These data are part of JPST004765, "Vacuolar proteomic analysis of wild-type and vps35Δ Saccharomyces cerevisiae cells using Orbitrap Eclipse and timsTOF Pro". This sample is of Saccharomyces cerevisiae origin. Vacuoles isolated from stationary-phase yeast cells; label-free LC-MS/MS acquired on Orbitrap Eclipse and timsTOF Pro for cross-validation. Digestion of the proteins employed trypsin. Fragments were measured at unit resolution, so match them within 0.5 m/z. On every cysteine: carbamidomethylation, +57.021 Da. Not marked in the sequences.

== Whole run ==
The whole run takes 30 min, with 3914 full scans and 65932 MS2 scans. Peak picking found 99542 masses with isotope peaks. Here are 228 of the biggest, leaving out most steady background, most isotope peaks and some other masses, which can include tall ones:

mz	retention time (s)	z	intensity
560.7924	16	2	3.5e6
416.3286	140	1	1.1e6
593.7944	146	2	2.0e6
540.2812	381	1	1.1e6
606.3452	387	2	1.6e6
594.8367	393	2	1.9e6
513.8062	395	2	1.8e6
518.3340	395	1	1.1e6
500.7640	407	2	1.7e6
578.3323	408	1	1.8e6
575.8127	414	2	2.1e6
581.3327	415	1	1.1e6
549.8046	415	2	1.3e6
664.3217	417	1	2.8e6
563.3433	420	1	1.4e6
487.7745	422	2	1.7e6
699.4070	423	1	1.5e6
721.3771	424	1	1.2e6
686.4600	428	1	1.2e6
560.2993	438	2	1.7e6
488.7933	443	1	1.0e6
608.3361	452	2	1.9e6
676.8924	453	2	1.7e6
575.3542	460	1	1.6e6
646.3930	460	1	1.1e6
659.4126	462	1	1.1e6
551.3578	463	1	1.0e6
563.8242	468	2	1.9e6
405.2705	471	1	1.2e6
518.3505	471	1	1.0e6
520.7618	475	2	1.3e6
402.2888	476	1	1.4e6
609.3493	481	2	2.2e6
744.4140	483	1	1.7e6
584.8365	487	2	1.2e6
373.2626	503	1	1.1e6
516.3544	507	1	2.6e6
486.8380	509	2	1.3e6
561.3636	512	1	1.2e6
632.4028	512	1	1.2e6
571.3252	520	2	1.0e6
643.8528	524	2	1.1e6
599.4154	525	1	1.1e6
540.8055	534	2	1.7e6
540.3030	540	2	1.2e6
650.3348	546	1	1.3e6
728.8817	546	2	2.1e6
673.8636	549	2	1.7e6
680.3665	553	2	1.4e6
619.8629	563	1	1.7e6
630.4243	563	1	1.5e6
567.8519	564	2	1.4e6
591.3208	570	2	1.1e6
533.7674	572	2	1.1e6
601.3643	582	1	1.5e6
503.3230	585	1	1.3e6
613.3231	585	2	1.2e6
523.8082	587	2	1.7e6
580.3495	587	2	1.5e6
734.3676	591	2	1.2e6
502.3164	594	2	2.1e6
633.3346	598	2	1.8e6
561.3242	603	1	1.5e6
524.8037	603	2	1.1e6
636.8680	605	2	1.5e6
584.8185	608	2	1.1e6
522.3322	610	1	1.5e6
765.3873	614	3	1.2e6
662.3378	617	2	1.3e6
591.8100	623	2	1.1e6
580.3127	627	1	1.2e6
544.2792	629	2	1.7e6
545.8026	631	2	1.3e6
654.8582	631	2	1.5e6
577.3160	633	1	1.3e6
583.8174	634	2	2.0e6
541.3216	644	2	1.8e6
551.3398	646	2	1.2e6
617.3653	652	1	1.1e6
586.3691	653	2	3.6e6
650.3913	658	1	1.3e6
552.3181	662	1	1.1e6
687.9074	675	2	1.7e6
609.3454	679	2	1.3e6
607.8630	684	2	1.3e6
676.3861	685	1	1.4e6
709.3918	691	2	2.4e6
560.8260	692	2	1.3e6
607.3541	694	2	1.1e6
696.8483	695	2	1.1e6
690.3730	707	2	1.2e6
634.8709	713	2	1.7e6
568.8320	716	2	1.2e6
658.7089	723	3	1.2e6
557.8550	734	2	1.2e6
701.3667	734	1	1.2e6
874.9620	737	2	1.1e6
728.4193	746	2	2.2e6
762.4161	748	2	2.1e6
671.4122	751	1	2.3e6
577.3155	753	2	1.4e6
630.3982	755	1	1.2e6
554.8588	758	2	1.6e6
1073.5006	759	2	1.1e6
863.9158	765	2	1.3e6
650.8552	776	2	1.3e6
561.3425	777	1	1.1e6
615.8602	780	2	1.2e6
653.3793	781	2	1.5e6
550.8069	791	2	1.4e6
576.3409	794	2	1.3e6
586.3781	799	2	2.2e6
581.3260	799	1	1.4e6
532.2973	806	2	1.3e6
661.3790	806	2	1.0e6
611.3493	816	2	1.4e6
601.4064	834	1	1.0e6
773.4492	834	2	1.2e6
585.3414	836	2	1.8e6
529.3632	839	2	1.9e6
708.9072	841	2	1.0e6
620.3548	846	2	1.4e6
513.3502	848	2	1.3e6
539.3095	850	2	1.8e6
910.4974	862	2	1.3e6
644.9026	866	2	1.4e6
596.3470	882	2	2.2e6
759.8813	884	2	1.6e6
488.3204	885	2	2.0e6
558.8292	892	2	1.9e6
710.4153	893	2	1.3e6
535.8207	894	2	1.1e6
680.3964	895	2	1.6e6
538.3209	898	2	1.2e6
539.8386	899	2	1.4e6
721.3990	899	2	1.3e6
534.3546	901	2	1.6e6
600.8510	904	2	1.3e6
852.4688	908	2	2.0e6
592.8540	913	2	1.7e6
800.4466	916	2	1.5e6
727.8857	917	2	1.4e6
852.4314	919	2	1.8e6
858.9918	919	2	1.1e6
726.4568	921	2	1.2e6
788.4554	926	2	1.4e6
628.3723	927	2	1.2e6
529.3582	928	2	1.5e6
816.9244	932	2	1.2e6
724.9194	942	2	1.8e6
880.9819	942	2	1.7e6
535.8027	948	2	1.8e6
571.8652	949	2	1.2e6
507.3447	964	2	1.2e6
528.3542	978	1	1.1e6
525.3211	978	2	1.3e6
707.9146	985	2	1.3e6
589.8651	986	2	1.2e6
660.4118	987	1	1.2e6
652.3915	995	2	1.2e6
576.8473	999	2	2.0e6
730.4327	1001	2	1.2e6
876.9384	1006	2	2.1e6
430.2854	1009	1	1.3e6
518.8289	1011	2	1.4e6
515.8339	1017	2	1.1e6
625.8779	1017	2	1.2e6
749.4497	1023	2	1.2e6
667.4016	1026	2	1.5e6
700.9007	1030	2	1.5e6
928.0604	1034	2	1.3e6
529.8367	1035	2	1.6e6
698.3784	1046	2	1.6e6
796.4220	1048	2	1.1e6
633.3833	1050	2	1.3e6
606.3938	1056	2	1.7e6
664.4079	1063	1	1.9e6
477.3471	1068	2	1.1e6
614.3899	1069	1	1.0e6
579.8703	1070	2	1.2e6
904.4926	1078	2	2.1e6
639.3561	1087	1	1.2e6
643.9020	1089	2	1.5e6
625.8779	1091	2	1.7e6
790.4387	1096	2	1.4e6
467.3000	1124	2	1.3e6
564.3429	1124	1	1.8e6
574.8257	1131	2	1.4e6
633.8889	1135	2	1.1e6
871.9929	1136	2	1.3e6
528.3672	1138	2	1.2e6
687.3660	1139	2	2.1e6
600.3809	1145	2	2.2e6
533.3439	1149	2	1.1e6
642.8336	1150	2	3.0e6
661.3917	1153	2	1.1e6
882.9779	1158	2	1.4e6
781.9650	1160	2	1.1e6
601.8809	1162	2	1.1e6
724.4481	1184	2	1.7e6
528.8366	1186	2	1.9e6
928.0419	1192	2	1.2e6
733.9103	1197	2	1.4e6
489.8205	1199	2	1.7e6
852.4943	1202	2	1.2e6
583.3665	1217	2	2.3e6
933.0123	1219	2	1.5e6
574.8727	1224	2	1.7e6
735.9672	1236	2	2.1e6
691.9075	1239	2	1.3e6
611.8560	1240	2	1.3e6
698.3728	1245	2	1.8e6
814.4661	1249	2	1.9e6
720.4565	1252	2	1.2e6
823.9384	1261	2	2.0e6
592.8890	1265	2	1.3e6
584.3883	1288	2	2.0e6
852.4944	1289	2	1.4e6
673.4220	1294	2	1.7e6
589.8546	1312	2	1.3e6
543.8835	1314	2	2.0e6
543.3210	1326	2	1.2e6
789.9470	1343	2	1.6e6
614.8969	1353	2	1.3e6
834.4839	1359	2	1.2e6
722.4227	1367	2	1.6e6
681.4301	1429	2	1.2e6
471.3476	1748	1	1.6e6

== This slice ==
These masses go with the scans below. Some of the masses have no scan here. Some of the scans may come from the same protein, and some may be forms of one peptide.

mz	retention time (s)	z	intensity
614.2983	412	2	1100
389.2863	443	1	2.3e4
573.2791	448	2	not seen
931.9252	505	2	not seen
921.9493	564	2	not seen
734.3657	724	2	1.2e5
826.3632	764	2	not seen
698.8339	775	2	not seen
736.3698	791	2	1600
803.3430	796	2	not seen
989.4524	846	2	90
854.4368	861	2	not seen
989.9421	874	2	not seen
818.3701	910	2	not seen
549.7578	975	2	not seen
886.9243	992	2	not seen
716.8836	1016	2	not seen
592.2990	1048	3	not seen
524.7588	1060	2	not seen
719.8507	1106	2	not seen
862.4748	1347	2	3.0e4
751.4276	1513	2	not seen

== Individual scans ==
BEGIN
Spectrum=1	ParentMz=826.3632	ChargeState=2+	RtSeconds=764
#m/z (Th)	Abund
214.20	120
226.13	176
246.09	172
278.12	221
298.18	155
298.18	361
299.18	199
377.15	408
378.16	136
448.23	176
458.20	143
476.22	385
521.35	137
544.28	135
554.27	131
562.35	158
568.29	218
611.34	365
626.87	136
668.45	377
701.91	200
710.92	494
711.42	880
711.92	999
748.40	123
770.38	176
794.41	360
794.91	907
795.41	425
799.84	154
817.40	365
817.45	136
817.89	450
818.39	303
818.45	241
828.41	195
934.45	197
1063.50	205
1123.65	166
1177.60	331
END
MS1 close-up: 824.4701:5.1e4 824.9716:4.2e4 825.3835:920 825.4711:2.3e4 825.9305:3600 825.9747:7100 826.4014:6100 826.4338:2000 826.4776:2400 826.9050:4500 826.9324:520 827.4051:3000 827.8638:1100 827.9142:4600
Possible peptides:
#1 DM(+15.99)NVLEGEHEFTSK, probable
What each peak is: 246.09 is b2-17, 377.15 is b3, 378.16 is b3 M+1, 448.23 is a4, 458.20 is b4-18, 476.22 is b4, 521.35 is b9^2, 611.34 is y5, 748.40 is y6, 817.40 is parent-18^2, 934.45 is y8, 1063.50 is y9

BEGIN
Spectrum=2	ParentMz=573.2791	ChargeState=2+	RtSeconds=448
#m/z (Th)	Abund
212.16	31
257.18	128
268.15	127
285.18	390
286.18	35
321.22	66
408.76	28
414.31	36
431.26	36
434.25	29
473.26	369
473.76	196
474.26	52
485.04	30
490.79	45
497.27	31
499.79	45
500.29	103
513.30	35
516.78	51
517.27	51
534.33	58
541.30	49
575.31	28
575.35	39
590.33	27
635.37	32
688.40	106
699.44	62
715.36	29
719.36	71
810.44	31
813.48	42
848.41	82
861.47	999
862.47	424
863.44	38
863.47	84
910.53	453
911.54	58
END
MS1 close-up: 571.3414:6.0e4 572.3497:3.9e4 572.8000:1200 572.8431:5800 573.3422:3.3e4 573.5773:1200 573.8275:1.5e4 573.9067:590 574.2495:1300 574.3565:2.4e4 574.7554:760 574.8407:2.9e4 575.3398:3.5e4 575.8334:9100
Possible peptides:
#1 FHPETNVSSK, secure
What each peak is: 257.18 is a2, 285.18 is b2, 321.22 is y3, 431.26 is y8^2, 499.79 is y9^2, 517.27 is y5-17, 534.33 is y5, 635.37 is y6, 861.47 is y8, 862.47 is y8 M+1

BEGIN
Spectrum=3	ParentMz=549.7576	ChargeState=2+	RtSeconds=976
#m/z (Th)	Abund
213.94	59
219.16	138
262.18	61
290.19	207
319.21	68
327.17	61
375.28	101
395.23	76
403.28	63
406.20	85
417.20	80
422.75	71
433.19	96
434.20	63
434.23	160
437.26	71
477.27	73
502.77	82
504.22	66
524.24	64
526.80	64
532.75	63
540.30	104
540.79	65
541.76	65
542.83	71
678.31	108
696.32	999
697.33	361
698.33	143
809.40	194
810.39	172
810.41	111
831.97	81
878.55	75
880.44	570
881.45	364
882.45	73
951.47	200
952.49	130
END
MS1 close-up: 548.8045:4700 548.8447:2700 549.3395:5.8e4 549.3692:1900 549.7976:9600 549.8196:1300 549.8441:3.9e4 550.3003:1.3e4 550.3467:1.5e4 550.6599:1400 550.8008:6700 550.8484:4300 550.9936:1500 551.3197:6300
Possible peptides:
#1 FAAIFDN(+0.98)GDK, secure
What each peak is: 219.16 is b2, 290.19 is b3, 319.21 is y3, 375.28 is a4, 403.28 is b4, 417.20 is y4-17, 434.23 is y4, 540.79 is parent-18^2, 678.31 is y6-18, 696.32 is y6, 697.33 is y6 M+1, 809.40 is y7, 880.44 is y8, 881.45 is y8 M+1, 951.47 is y9, 952.49 is b9

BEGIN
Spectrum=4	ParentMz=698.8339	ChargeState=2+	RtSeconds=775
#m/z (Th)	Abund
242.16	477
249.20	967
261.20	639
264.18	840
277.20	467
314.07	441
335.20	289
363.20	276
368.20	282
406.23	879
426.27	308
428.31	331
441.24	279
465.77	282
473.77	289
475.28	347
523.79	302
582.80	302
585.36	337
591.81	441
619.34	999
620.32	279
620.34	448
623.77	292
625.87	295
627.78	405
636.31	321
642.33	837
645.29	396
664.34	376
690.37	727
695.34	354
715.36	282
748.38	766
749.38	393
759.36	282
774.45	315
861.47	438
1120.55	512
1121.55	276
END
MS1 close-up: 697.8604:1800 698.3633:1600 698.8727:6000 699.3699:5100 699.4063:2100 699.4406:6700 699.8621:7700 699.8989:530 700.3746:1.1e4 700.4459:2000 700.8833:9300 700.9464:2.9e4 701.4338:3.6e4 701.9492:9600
Possible peptides:
#1 LYGDSLENVGSDK, secure
What each peak is: 249.20 is a2, 277.20 is b2, 406.23 is y4, 465.77 is y9-18^2, 619.34 is y6, 620.32 is y6 M+1, 642.33 is y12^2, 748.38 is y7, 749.38 is y7 M+1, 861.47 is y8, 1120.55 is y11, 1121.55 is y11 M+1

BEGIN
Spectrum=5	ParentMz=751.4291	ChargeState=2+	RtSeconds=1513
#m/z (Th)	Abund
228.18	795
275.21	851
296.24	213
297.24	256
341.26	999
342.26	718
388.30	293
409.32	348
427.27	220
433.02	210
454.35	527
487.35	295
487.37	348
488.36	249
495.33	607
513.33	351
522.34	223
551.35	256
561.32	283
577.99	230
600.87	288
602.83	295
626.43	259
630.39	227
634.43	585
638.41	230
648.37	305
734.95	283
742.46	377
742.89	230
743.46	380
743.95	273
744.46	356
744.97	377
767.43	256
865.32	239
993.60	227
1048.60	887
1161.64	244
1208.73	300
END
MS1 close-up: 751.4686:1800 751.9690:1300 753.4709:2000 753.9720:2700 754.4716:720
Possible peptides:
#1 LNLLNNWFVIQK, secure
What each peak is: 228.18 is b2, 275.21 is y2, 341.26 is b3, 388.30 is y3, 454.35 is b4, 487.37 is y4, 551.35 is b5-17, 634.43 is y5, 742.46 is parent-18^2, 1048.60 is y8, 1161.64 is y9

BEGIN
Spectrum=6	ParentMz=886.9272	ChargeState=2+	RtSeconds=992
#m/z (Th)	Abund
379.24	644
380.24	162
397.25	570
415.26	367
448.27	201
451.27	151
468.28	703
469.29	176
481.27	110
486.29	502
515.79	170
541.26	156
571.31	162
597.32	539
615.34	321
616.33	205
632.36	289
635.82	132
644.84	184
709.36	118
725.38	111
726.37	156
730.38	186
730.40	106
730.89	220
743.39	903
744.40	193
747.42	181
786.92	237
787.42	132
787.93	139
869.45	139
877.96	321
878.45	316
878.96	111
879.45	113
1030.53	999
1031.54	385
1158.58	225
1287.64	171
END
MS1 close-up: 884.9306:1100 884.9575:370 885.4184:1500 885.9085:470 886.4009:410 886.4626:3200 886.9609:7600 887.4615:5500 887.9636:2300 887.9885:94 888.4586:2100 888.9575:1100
Possible peptides:
#1 EALTAEQPDAGELSWR, secure
What each peak is: 397.25 is b4-18, 415.26 is b4, 448.27 is y3, 468.28 is b5-18, 469.29 is b5-18 M+1, 486.29 is b5, 515.79 is y9^2, 597.32 is b6-18, 615.34 is b6, 725.38 is b7-18, 726.37 is b7-17, 730.38 is y6-17 or y13^2, 743.39 is b7, 744.40 is b7 M+1, 747.42 is y6, 786.92 is y14^2, 877.96 is parent-18^2, 1030.53 is y9, 1031.54 is y9 M+1, 1158.58 is y10, 1287.64 is y11

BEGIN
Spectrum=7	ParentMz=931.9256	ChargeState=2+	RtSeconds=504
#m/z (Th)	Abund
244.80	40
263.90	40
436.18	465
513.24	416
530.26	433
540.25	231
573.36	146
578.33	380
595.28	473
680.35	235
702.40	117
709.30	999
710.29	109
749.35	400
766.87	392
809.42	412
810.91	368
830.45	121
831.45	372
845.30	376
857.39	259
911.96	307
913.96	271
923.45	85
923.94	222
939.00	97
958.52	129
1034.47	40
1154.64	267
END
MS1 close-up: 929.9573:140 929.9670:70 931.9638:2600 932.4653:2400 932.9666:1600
Possible peptides:
#1 TGSSSSSDPVQEQNGNIR, probable
What each peak is: 573.36 is y5, 709.30 is b8, 710.29 is b8 M+1, 809.42 is y15^2, 830.45 is y7, 958.52 is y8, 1154.64 is y10

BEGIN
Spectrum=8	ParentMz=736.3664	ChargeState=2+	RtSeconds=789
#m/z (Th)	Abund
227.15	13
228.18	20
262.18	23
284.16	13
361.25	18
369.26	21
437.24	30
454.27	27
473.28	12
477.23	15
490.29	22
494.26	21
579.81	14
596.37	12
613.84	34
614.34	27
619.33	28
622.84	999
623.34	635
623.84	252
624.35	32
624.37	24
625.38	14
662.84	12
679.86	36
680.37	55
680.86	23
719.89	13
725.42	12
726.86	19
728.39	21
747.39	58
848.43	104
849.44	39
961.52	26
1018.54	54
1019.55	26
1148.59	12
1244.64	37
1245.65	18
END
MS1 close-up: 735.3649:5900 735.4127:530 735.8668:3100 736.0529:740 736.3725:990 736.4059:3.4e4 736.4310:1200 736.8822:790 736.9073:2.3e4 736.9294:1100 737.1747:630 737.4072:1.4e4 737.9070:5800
Possible peptides:
#1 LNPEGLTQEEVDK, secure
What each peak is: 228.18 is b2, 262.18 is y2, 361.25 is y3, 437.24 is b4-17, 454.27 is b4, 490.29 is y4, 494.26 is b5-17, 613.84 is y11-18^2, 619.33 is y5, 622.84 is y11^2, 624.35 is b6, 679.86 is y12^2, 725.42 is b7, 747.39 is y6, 848.43 is y7, 849.44 is y7 M+1, 961.52 is y8, 1018.54 is y9, 1019.55 is y9 M+1, 1244.64 is y11, 1245.65 is y11 M+1

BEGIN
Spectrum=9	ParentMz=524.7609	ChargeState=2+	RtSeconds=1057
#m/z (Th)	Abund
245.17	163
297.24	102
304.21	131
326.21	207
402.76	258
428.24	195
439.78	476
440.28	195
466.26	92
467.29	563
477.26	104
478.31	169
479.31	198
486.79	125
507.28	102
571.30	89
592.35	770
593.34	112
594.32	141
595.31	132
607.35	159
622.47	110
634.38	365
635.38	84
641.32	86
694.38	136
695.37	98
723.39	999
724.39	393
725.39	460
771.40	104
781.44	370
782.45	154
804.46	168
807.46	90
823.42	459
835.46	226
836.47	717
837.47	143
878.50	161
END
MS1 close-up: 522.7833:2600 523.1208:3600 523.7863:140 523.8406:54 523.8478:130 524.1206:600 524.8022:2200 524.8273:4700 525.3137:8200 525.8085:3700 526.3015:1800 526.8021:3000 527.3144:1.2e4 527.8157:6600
Possible peptides:
#1 DPLMNSLMK, secure
What each peak is: 326.21 is b3, 467.29 is y8^2, 478.31 is y4, 571.30 is b5, 592.35 is y5, 593.34 is y5 M+1, 641.32 is b6-17, 723.39 is y6, 724.39 is y6 M+1, 771.40 is b7, 836.47 is y7, 837.47 is y7 M+1

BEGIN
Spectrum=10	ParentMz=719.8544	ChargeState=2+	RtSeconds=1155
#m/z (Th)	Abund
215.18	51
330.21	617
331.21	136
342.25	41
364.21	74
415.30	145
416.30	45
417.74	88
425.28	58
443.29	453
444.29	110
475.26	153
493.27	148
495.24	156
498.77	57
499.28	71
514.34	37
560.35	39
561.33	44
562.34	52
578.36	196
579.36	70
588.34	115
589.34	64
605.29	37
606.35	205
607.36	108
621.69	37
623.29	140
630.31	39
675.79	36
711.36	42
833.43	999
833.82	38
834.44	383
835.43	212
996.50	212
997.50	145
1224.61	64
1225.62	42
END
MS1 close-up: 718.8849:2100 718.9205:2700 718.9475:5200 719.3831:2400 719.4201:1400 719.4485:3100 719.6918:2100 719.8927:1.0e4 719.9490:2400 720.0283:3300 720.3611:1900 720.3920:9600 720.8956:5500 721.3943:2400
Possible peptides:
#1 TIDLYPIQMCGK, secure
What each peak is: 215.18 is b2, 330.21 is b3, 364.21 is y3, 415.30 is a4, 425.28 is b4-18, 443.29 is b4, 444.29 is b4 M+1, 495.24 is y4, 498.77 is y8^2, 578.36 is a5, 588.34 is b5-18, 605.29 is y5-18, 606.35 is b5, 607.36 is b5 M+1, 623.29 is y5, 833.43 is y7, 996.50 is y8, 997.50 is y8 M+1, 1224.61 is y10, 1225.62 is y10 M+1

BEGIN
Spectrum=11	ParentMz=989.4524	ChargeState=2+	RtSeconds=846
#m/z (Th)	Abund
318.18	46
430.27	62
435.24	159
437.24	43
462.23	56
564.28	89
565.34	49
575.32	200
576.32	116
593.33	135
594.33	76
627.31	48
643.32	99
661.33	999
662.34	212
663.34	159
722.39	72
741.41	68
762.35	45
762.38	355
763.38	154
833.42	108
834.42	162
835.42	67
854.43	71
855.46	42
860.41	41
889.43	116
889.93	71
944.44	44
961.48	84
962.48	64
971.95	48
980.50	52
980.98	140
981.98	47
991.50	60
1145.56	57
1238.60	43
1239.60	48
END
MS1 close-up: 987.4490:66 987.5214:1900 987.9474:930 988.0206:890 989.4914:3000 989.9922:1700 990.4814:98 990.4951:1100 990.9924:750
Possible peptides:
#1 ISQTYFNYQATPECQK, secure
What each peak is: 430.27 is b4, 435.24 is y3, 564.28 is y4, 575.32 is b5-18, 593.33 is b5, 643.32 is y5-18, 661.33 is y5, 662.34 is y5 M+1, 722.39 is b6-18, 762.38 is y6, 763.38 is y6 M+1, 833.42 is y7, 854.43 is b7, 855.46 is b7 M+1, 889.43 is y14^2, 944.44 is y8-17, 961.48 is y8, 962.48 is y8 M+1, 980.50 is parent-18^2, 1145.56 is b9, 1238.60 is y10

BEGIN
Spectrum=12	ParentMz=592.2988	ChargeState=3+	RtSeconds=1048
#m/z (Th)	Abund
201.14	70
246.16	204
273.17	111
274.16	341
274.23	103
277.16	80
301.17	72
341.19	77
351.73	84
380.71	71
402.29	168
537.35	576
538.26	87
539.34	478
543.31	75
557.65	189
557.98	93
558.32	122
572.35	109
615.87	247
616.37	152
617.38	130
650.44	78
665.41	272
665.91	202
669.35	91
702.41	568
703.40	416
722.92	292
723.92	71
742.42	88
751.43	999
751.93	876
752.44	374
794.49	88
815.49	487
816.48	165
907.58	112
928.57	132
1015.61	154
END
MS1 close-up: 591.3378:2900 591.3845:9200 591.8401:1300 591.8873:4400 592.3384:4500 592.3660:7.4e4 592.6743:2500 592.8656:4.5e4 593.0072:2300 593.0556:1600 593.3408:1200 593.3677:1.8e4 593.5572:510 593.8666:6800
Possible peptides:
#1 SWGDVSQSLIYHQVR, secure
What each peak is: 246.16 is a2, 273.17 is b5^2, 274.16 is b2 or y2, 351.73 is y5^2, 380.71 is b7^2, 402.29 is y3, 537.35 is b10^2, 539.34 is y4, 572.35 is y9^2, 615.87 is y10^2, 665.41 is y11^2, 702.41 is y5, 722.92 is y12^2, 751.43 is y13^2 or b13^2, 815.49 is y6, 816.48 is y6 M+1, 928.57 is y7, 1015.61 is y8

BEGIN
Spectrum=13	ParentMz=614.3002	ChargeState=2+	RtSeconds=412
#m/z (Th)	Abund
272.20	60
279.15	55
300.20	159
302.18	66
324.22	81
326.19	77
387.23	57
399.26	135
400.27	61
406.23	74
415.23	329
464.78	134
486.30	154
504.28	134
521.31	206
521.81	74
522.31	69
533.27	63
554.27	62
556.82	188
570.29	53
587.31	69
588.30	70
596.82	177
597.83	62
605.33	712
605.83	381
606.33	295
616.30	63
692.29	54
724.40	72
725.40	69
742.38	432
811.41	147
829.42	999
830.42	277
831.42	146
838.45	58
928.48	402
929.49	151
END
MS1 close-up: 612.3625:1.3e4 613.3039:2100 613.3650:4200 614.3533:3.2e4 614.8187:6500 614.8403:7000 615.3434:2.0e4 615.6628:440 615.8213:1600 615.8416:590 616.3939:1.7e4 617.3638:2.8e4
Possible peptides:
#1 DALVSHTNNEK, secure
What each peak is: 272.20 is a3, 300.20 is b3, 399.26 is b4, 406.23 is y7-18^2, 415.23 is y7^2, 464.78 is y8^2, 486.30 is b5, 504.28 is y4, 521.31 is y9^2, 556.82 is y10^2, 587.31 is y5-18, 588.30 is y5-17, 742.38 is y6, 811.41 is y7-18, 829.42 is y7, 830.42 is y7 M+1, 838.45 is b8, 928.48 is y8, 929.49 is y8 M+1

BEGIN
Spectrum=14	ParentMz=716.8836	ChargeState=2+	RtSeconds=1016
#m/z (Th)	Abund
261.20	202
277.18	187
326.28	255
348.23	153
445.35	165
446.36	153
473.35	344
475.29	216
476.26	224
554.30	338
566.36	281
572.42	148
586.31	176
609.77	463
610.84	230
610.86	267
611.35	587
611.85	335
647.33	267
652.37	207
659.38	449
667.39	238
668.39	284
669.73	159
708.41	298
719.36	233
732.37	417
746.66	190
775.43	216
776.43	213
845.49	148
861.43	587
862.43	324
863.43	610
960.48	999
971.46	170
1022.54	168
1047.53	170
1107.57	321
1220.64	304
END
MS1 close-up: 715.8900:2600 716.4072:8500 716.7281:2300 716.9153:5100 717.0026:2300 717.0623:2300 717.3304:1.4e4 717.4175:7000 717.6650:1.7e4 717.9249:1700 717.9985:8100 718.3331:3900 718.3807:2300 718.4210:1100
Possible peptides:
#1 VILFVEQEYHR, secure
What each peak is: 326.28 is b3, 445.35 is a4, 473.35 is b4, 475.29 is y3, 554.30 is y8^2, 572.42 is b5, 586.31 is y4-18, 667.39 is y10^2, 732.37 is y5, 861.43 is y6, 862.43 is y6 M+1, 960.48 is y7, 1107.57 is y8, 1220.64 is y9

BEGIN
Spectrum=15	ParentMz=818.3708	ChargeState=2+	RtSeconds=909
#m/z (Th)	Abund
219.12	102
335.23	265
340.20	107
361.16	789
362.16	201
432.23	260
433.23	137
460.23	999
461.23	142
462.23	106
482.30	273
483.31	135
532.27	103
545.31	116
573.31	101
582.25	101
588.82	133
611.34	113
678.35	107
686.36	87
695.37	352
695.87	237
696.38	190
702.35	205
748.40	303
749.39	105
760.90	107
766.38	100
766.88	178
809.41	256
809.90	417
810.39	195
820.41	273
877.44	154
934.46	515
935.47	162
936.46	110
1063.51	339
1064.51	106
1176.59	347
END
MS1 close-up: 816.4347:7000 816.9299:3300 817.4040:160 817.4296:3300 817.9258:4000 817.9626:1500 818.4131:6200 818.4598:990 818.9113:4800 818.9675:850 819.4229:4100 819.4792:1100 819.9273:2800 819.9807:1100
Against scan 1, the neutral mass is about 15.98 Da lighter. The peaks in common include that scan's y5, y6, y8 and y9. Moved by the same mass: scan 1's b3 to 361.16, b4 to 460.23.
Possible peptides:
#1 DMNVLEGEHEFTSK, secure
What each peak is: 219.12 is a2, 335.23 is y3, 361.16 is b3, 362.16 is b3 M+1, 432.23 is a4, 460.23 is b4, 461.23 is b4 M+1, 482.30 is y4, 532.27 is y9^2, 545.31 is a5, 573.31 is b5, 588.82 is y10^2, 611.34 is y5, 695.37 is y12^2, 702.35 is b6, 748.40 is y6, 749.39 is y6 M+1, 760.90 is y13^2, 809.41 is parent-18^2, 877.44 is y7, 934.46 is y8, 935.47 is y8 M+1, 1063.51 is y9, 1064.51 is y9 M+1, 1176.59 is y10

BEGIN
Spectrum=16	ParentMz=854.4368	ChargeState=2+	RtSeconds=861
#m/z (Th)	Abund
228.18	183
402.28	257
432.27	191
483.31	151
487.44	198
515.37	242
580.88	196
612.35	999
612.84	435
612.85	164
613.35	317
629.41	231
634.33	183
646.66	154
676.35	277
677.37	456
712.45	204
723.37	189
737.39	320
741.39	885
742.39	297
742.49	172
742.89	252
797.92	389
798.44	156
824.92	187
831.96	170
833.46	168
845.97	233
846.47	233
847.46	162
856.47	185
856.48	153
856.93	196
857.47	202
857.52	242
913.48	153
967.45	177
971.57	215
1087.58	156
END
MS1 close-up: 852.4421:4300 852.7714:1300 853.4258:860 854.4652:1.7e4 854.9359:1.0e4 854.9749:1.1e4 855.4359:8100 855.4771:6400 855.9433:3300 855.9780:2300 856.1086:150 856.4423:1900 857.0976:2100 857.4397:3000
Possible peptides:
#1 LLEEHDNDLNLVQR, secure
What each peak is: 402.28 is y3, 515.37 is y4, 612.35 is y10^2 or y5-17, 629.41 is y5, 737.39 is b6, 741.39 is y12^2, 742.49 is y6, 797.92 is y13^2, 833.46 is b7-18, 857.52 is y7, 971.57 is y8

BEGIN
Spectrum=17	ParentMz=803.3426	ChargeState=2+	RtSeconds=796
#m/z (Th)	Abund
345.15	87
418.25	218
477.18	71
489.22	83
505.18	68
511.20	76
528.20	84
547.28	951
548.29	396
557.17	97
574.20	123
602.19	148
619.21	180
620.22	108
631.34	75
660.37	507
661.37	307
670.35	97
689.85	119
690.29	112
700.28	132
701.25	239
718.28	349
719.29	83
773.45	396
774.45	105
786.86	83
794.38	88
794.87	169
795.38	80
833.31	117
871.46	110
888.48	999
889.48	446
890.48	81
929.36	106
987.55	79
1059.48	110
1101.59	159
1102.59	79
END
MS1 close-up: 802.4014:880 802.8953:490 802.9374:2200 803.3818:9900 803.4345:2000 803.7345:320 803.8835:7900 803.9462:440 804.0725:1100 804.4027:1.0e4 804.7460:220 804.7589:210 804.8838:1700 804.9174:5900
Possible peptides:
#1 DNDCNVDLIENER, secure
What each peak is: 345.15 is b3, 418.25 is y3, 477.18 is a4, 505.18 is b4, 547.28 is y4, 548.29 is y4 M+1, 602.19 is b5-17, 619.21 is b5, 631.34 is y10^2, 660.37 is y5, 690.29 is a6, 700.28 is b6-18, 701.25 is b6-17, 718.28 is b6, 719.29 is b6 M+1, 773.45 is y6, 774.45 is y6 M+1, 794.38 is parent-18^2, 833.31 is b7, 871.46 is y7-17, 888.48 is y7, 889.48 is y7 M+1, 929.36 is b8-17, 987.55 is y8, 1059.48 is b9, 1101.59 is y9, 1102.59 is y9 M+1

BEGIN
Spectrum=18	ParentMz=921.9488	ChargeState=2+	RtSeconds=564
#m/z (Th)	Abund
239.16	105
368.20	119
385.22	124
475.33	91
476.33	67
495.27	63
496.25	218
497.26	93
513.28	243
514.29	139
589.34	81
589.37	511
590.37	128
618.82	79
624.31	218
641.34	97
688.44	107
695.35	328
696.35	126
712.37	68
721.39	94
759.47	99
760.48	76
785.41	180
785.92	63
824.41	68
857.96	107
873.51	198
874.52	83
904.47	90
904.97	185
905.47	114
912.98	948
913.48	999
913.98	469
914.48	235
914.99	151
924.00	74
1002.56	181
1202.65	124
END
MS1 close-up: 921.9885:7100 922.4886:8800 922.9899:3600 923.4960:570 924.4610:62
Possible peptides:
#1 QQQQQAEENAVNSQLK, secure
What each peak is: 239.16 is b2-18, 368.20 is b3-17, 385.22 is b3, 475.33 is y4, 495.27 is b4-18, 496.25 is b4-17, 497.26 is b4-17 M+1, 513.28 is b4, 589.37 is y5, 590.37 is y5 M+1, 624.31 is b5-17, 641.34 is b5, 688.44 is y6, 695.35 is b6-17, 696.35 is b6-17 M+1, 712.37 is b6, 759.47 is y7, 824.41 is b7-17, 857.96 is y15^2, 873.51 is y8, 874.52 is y8 M+1, 912.98 is parent-18^2, 1002.56 is y9, 1202.65 is y11

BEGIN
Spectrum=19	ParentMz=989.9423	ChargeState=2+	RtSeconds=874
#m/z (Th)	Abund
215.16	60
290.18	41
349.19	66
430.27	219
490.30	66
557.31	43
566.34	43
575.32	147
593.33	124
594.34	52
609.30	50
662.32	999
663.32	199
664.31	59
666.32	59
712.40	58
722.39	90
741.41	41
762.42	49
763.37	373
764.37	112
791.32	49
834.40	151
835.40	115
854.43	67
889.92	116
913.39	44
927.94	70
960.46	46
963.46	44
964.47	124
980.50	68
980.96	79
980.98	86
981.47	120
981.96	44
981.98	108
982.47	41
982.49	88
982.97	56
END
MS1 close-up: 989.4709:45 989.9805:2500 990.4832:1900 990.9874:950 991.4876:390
Relative to scan 11, this peptide measures about 0.98 Da heavier. Shared peaks include that scan's b4, b5, b7 and y14^2.
Possible peptides:
#1 ISQTYFNYQATPECQ(+0.98)K, favoured
What each peak is: 430.27 is b4, 575.32 is b5-18, 593.33 is b5, 594.34 is b5 M+1, 662.32 is y5, 663.32 is y5 M+1, 712.40 is a6, 722.39 is b6-18, 763.37 is y6, 764.37 is y6 M+1, 834.40 is y7, 854.43 is b7, 889.92 is y14^2, 980.98 is parent-18^2

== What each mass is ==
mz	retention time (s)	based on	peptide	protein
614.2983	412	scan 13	DALVSHTNNEK	PRM5
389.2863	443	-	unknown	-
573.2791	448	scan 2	FHPETNVSSK	SGV1
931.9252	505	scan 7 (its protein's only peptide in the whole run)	TGSSSSSDPVQEQNGNIR	INO4 (rests on one peptide)
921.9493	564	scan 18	QQQQQAEENAVNSQLK	HLJ1
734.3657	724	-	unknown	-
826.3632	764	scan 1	DM(+15.99)NVLEGEHEFTSK	NVJ1
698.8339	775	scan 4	LYGDSLENVGSDK	YPS1
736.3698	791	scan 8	LNPEGLTQEEVDK	SFH5
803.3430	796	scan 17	DNDCNVDLIENER	NVJ1
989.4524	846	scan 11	ISQTYFNYQATPECQK	VHC1
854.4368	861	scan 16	LLEEHDNDLNLVQR	QDR2
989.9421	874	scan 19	ISQTYFNYQATPECQ(+0.98)K (uncertain)	VHC1, if the peptide is right
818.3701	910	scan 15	DMNVLEGEHEFTSK	NVJ1
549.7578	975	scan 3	FAAIFDN(+0.98)GDK	GUS1
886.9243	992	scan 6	EALTAEQPDAGELSWR	NVJ1
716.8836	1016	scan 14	VILFVEQEYHR	VHC1
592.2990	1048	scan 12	SWGDVSQSLIYHQVR	VHC1
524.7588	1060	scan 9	DPLMNSLMK	ATG14
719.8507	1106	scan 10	TIDLYPIQMCGK	VHC1
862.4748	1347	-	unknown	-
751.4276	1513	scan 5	LNLLNNWFVIQK	ATG14

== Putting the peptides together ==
- Scans 1, 6, 15 and 17: 3 peptides of Nucleus-vacuole junction protein 1 (NVJ1, P38881). These scans cover residues 62-77, 124-136 and 165-178 of its 321 residues.
- Scans 5 and 9: 2 peptides of Autophagy-related protein 14 (ATG14, P38270). These scans cover residues 70-78 and 159-170 of its 344 residues.
- Scans 10, 11, 12 and 14: 4 peptides of Vacuolar cation-chloride cotransporter 1 (VHC1, P38329). These scans cover residues 33-48, 510-524, 735-746 and 788-798 of its 1120 residues. Scan 19 may belong here too.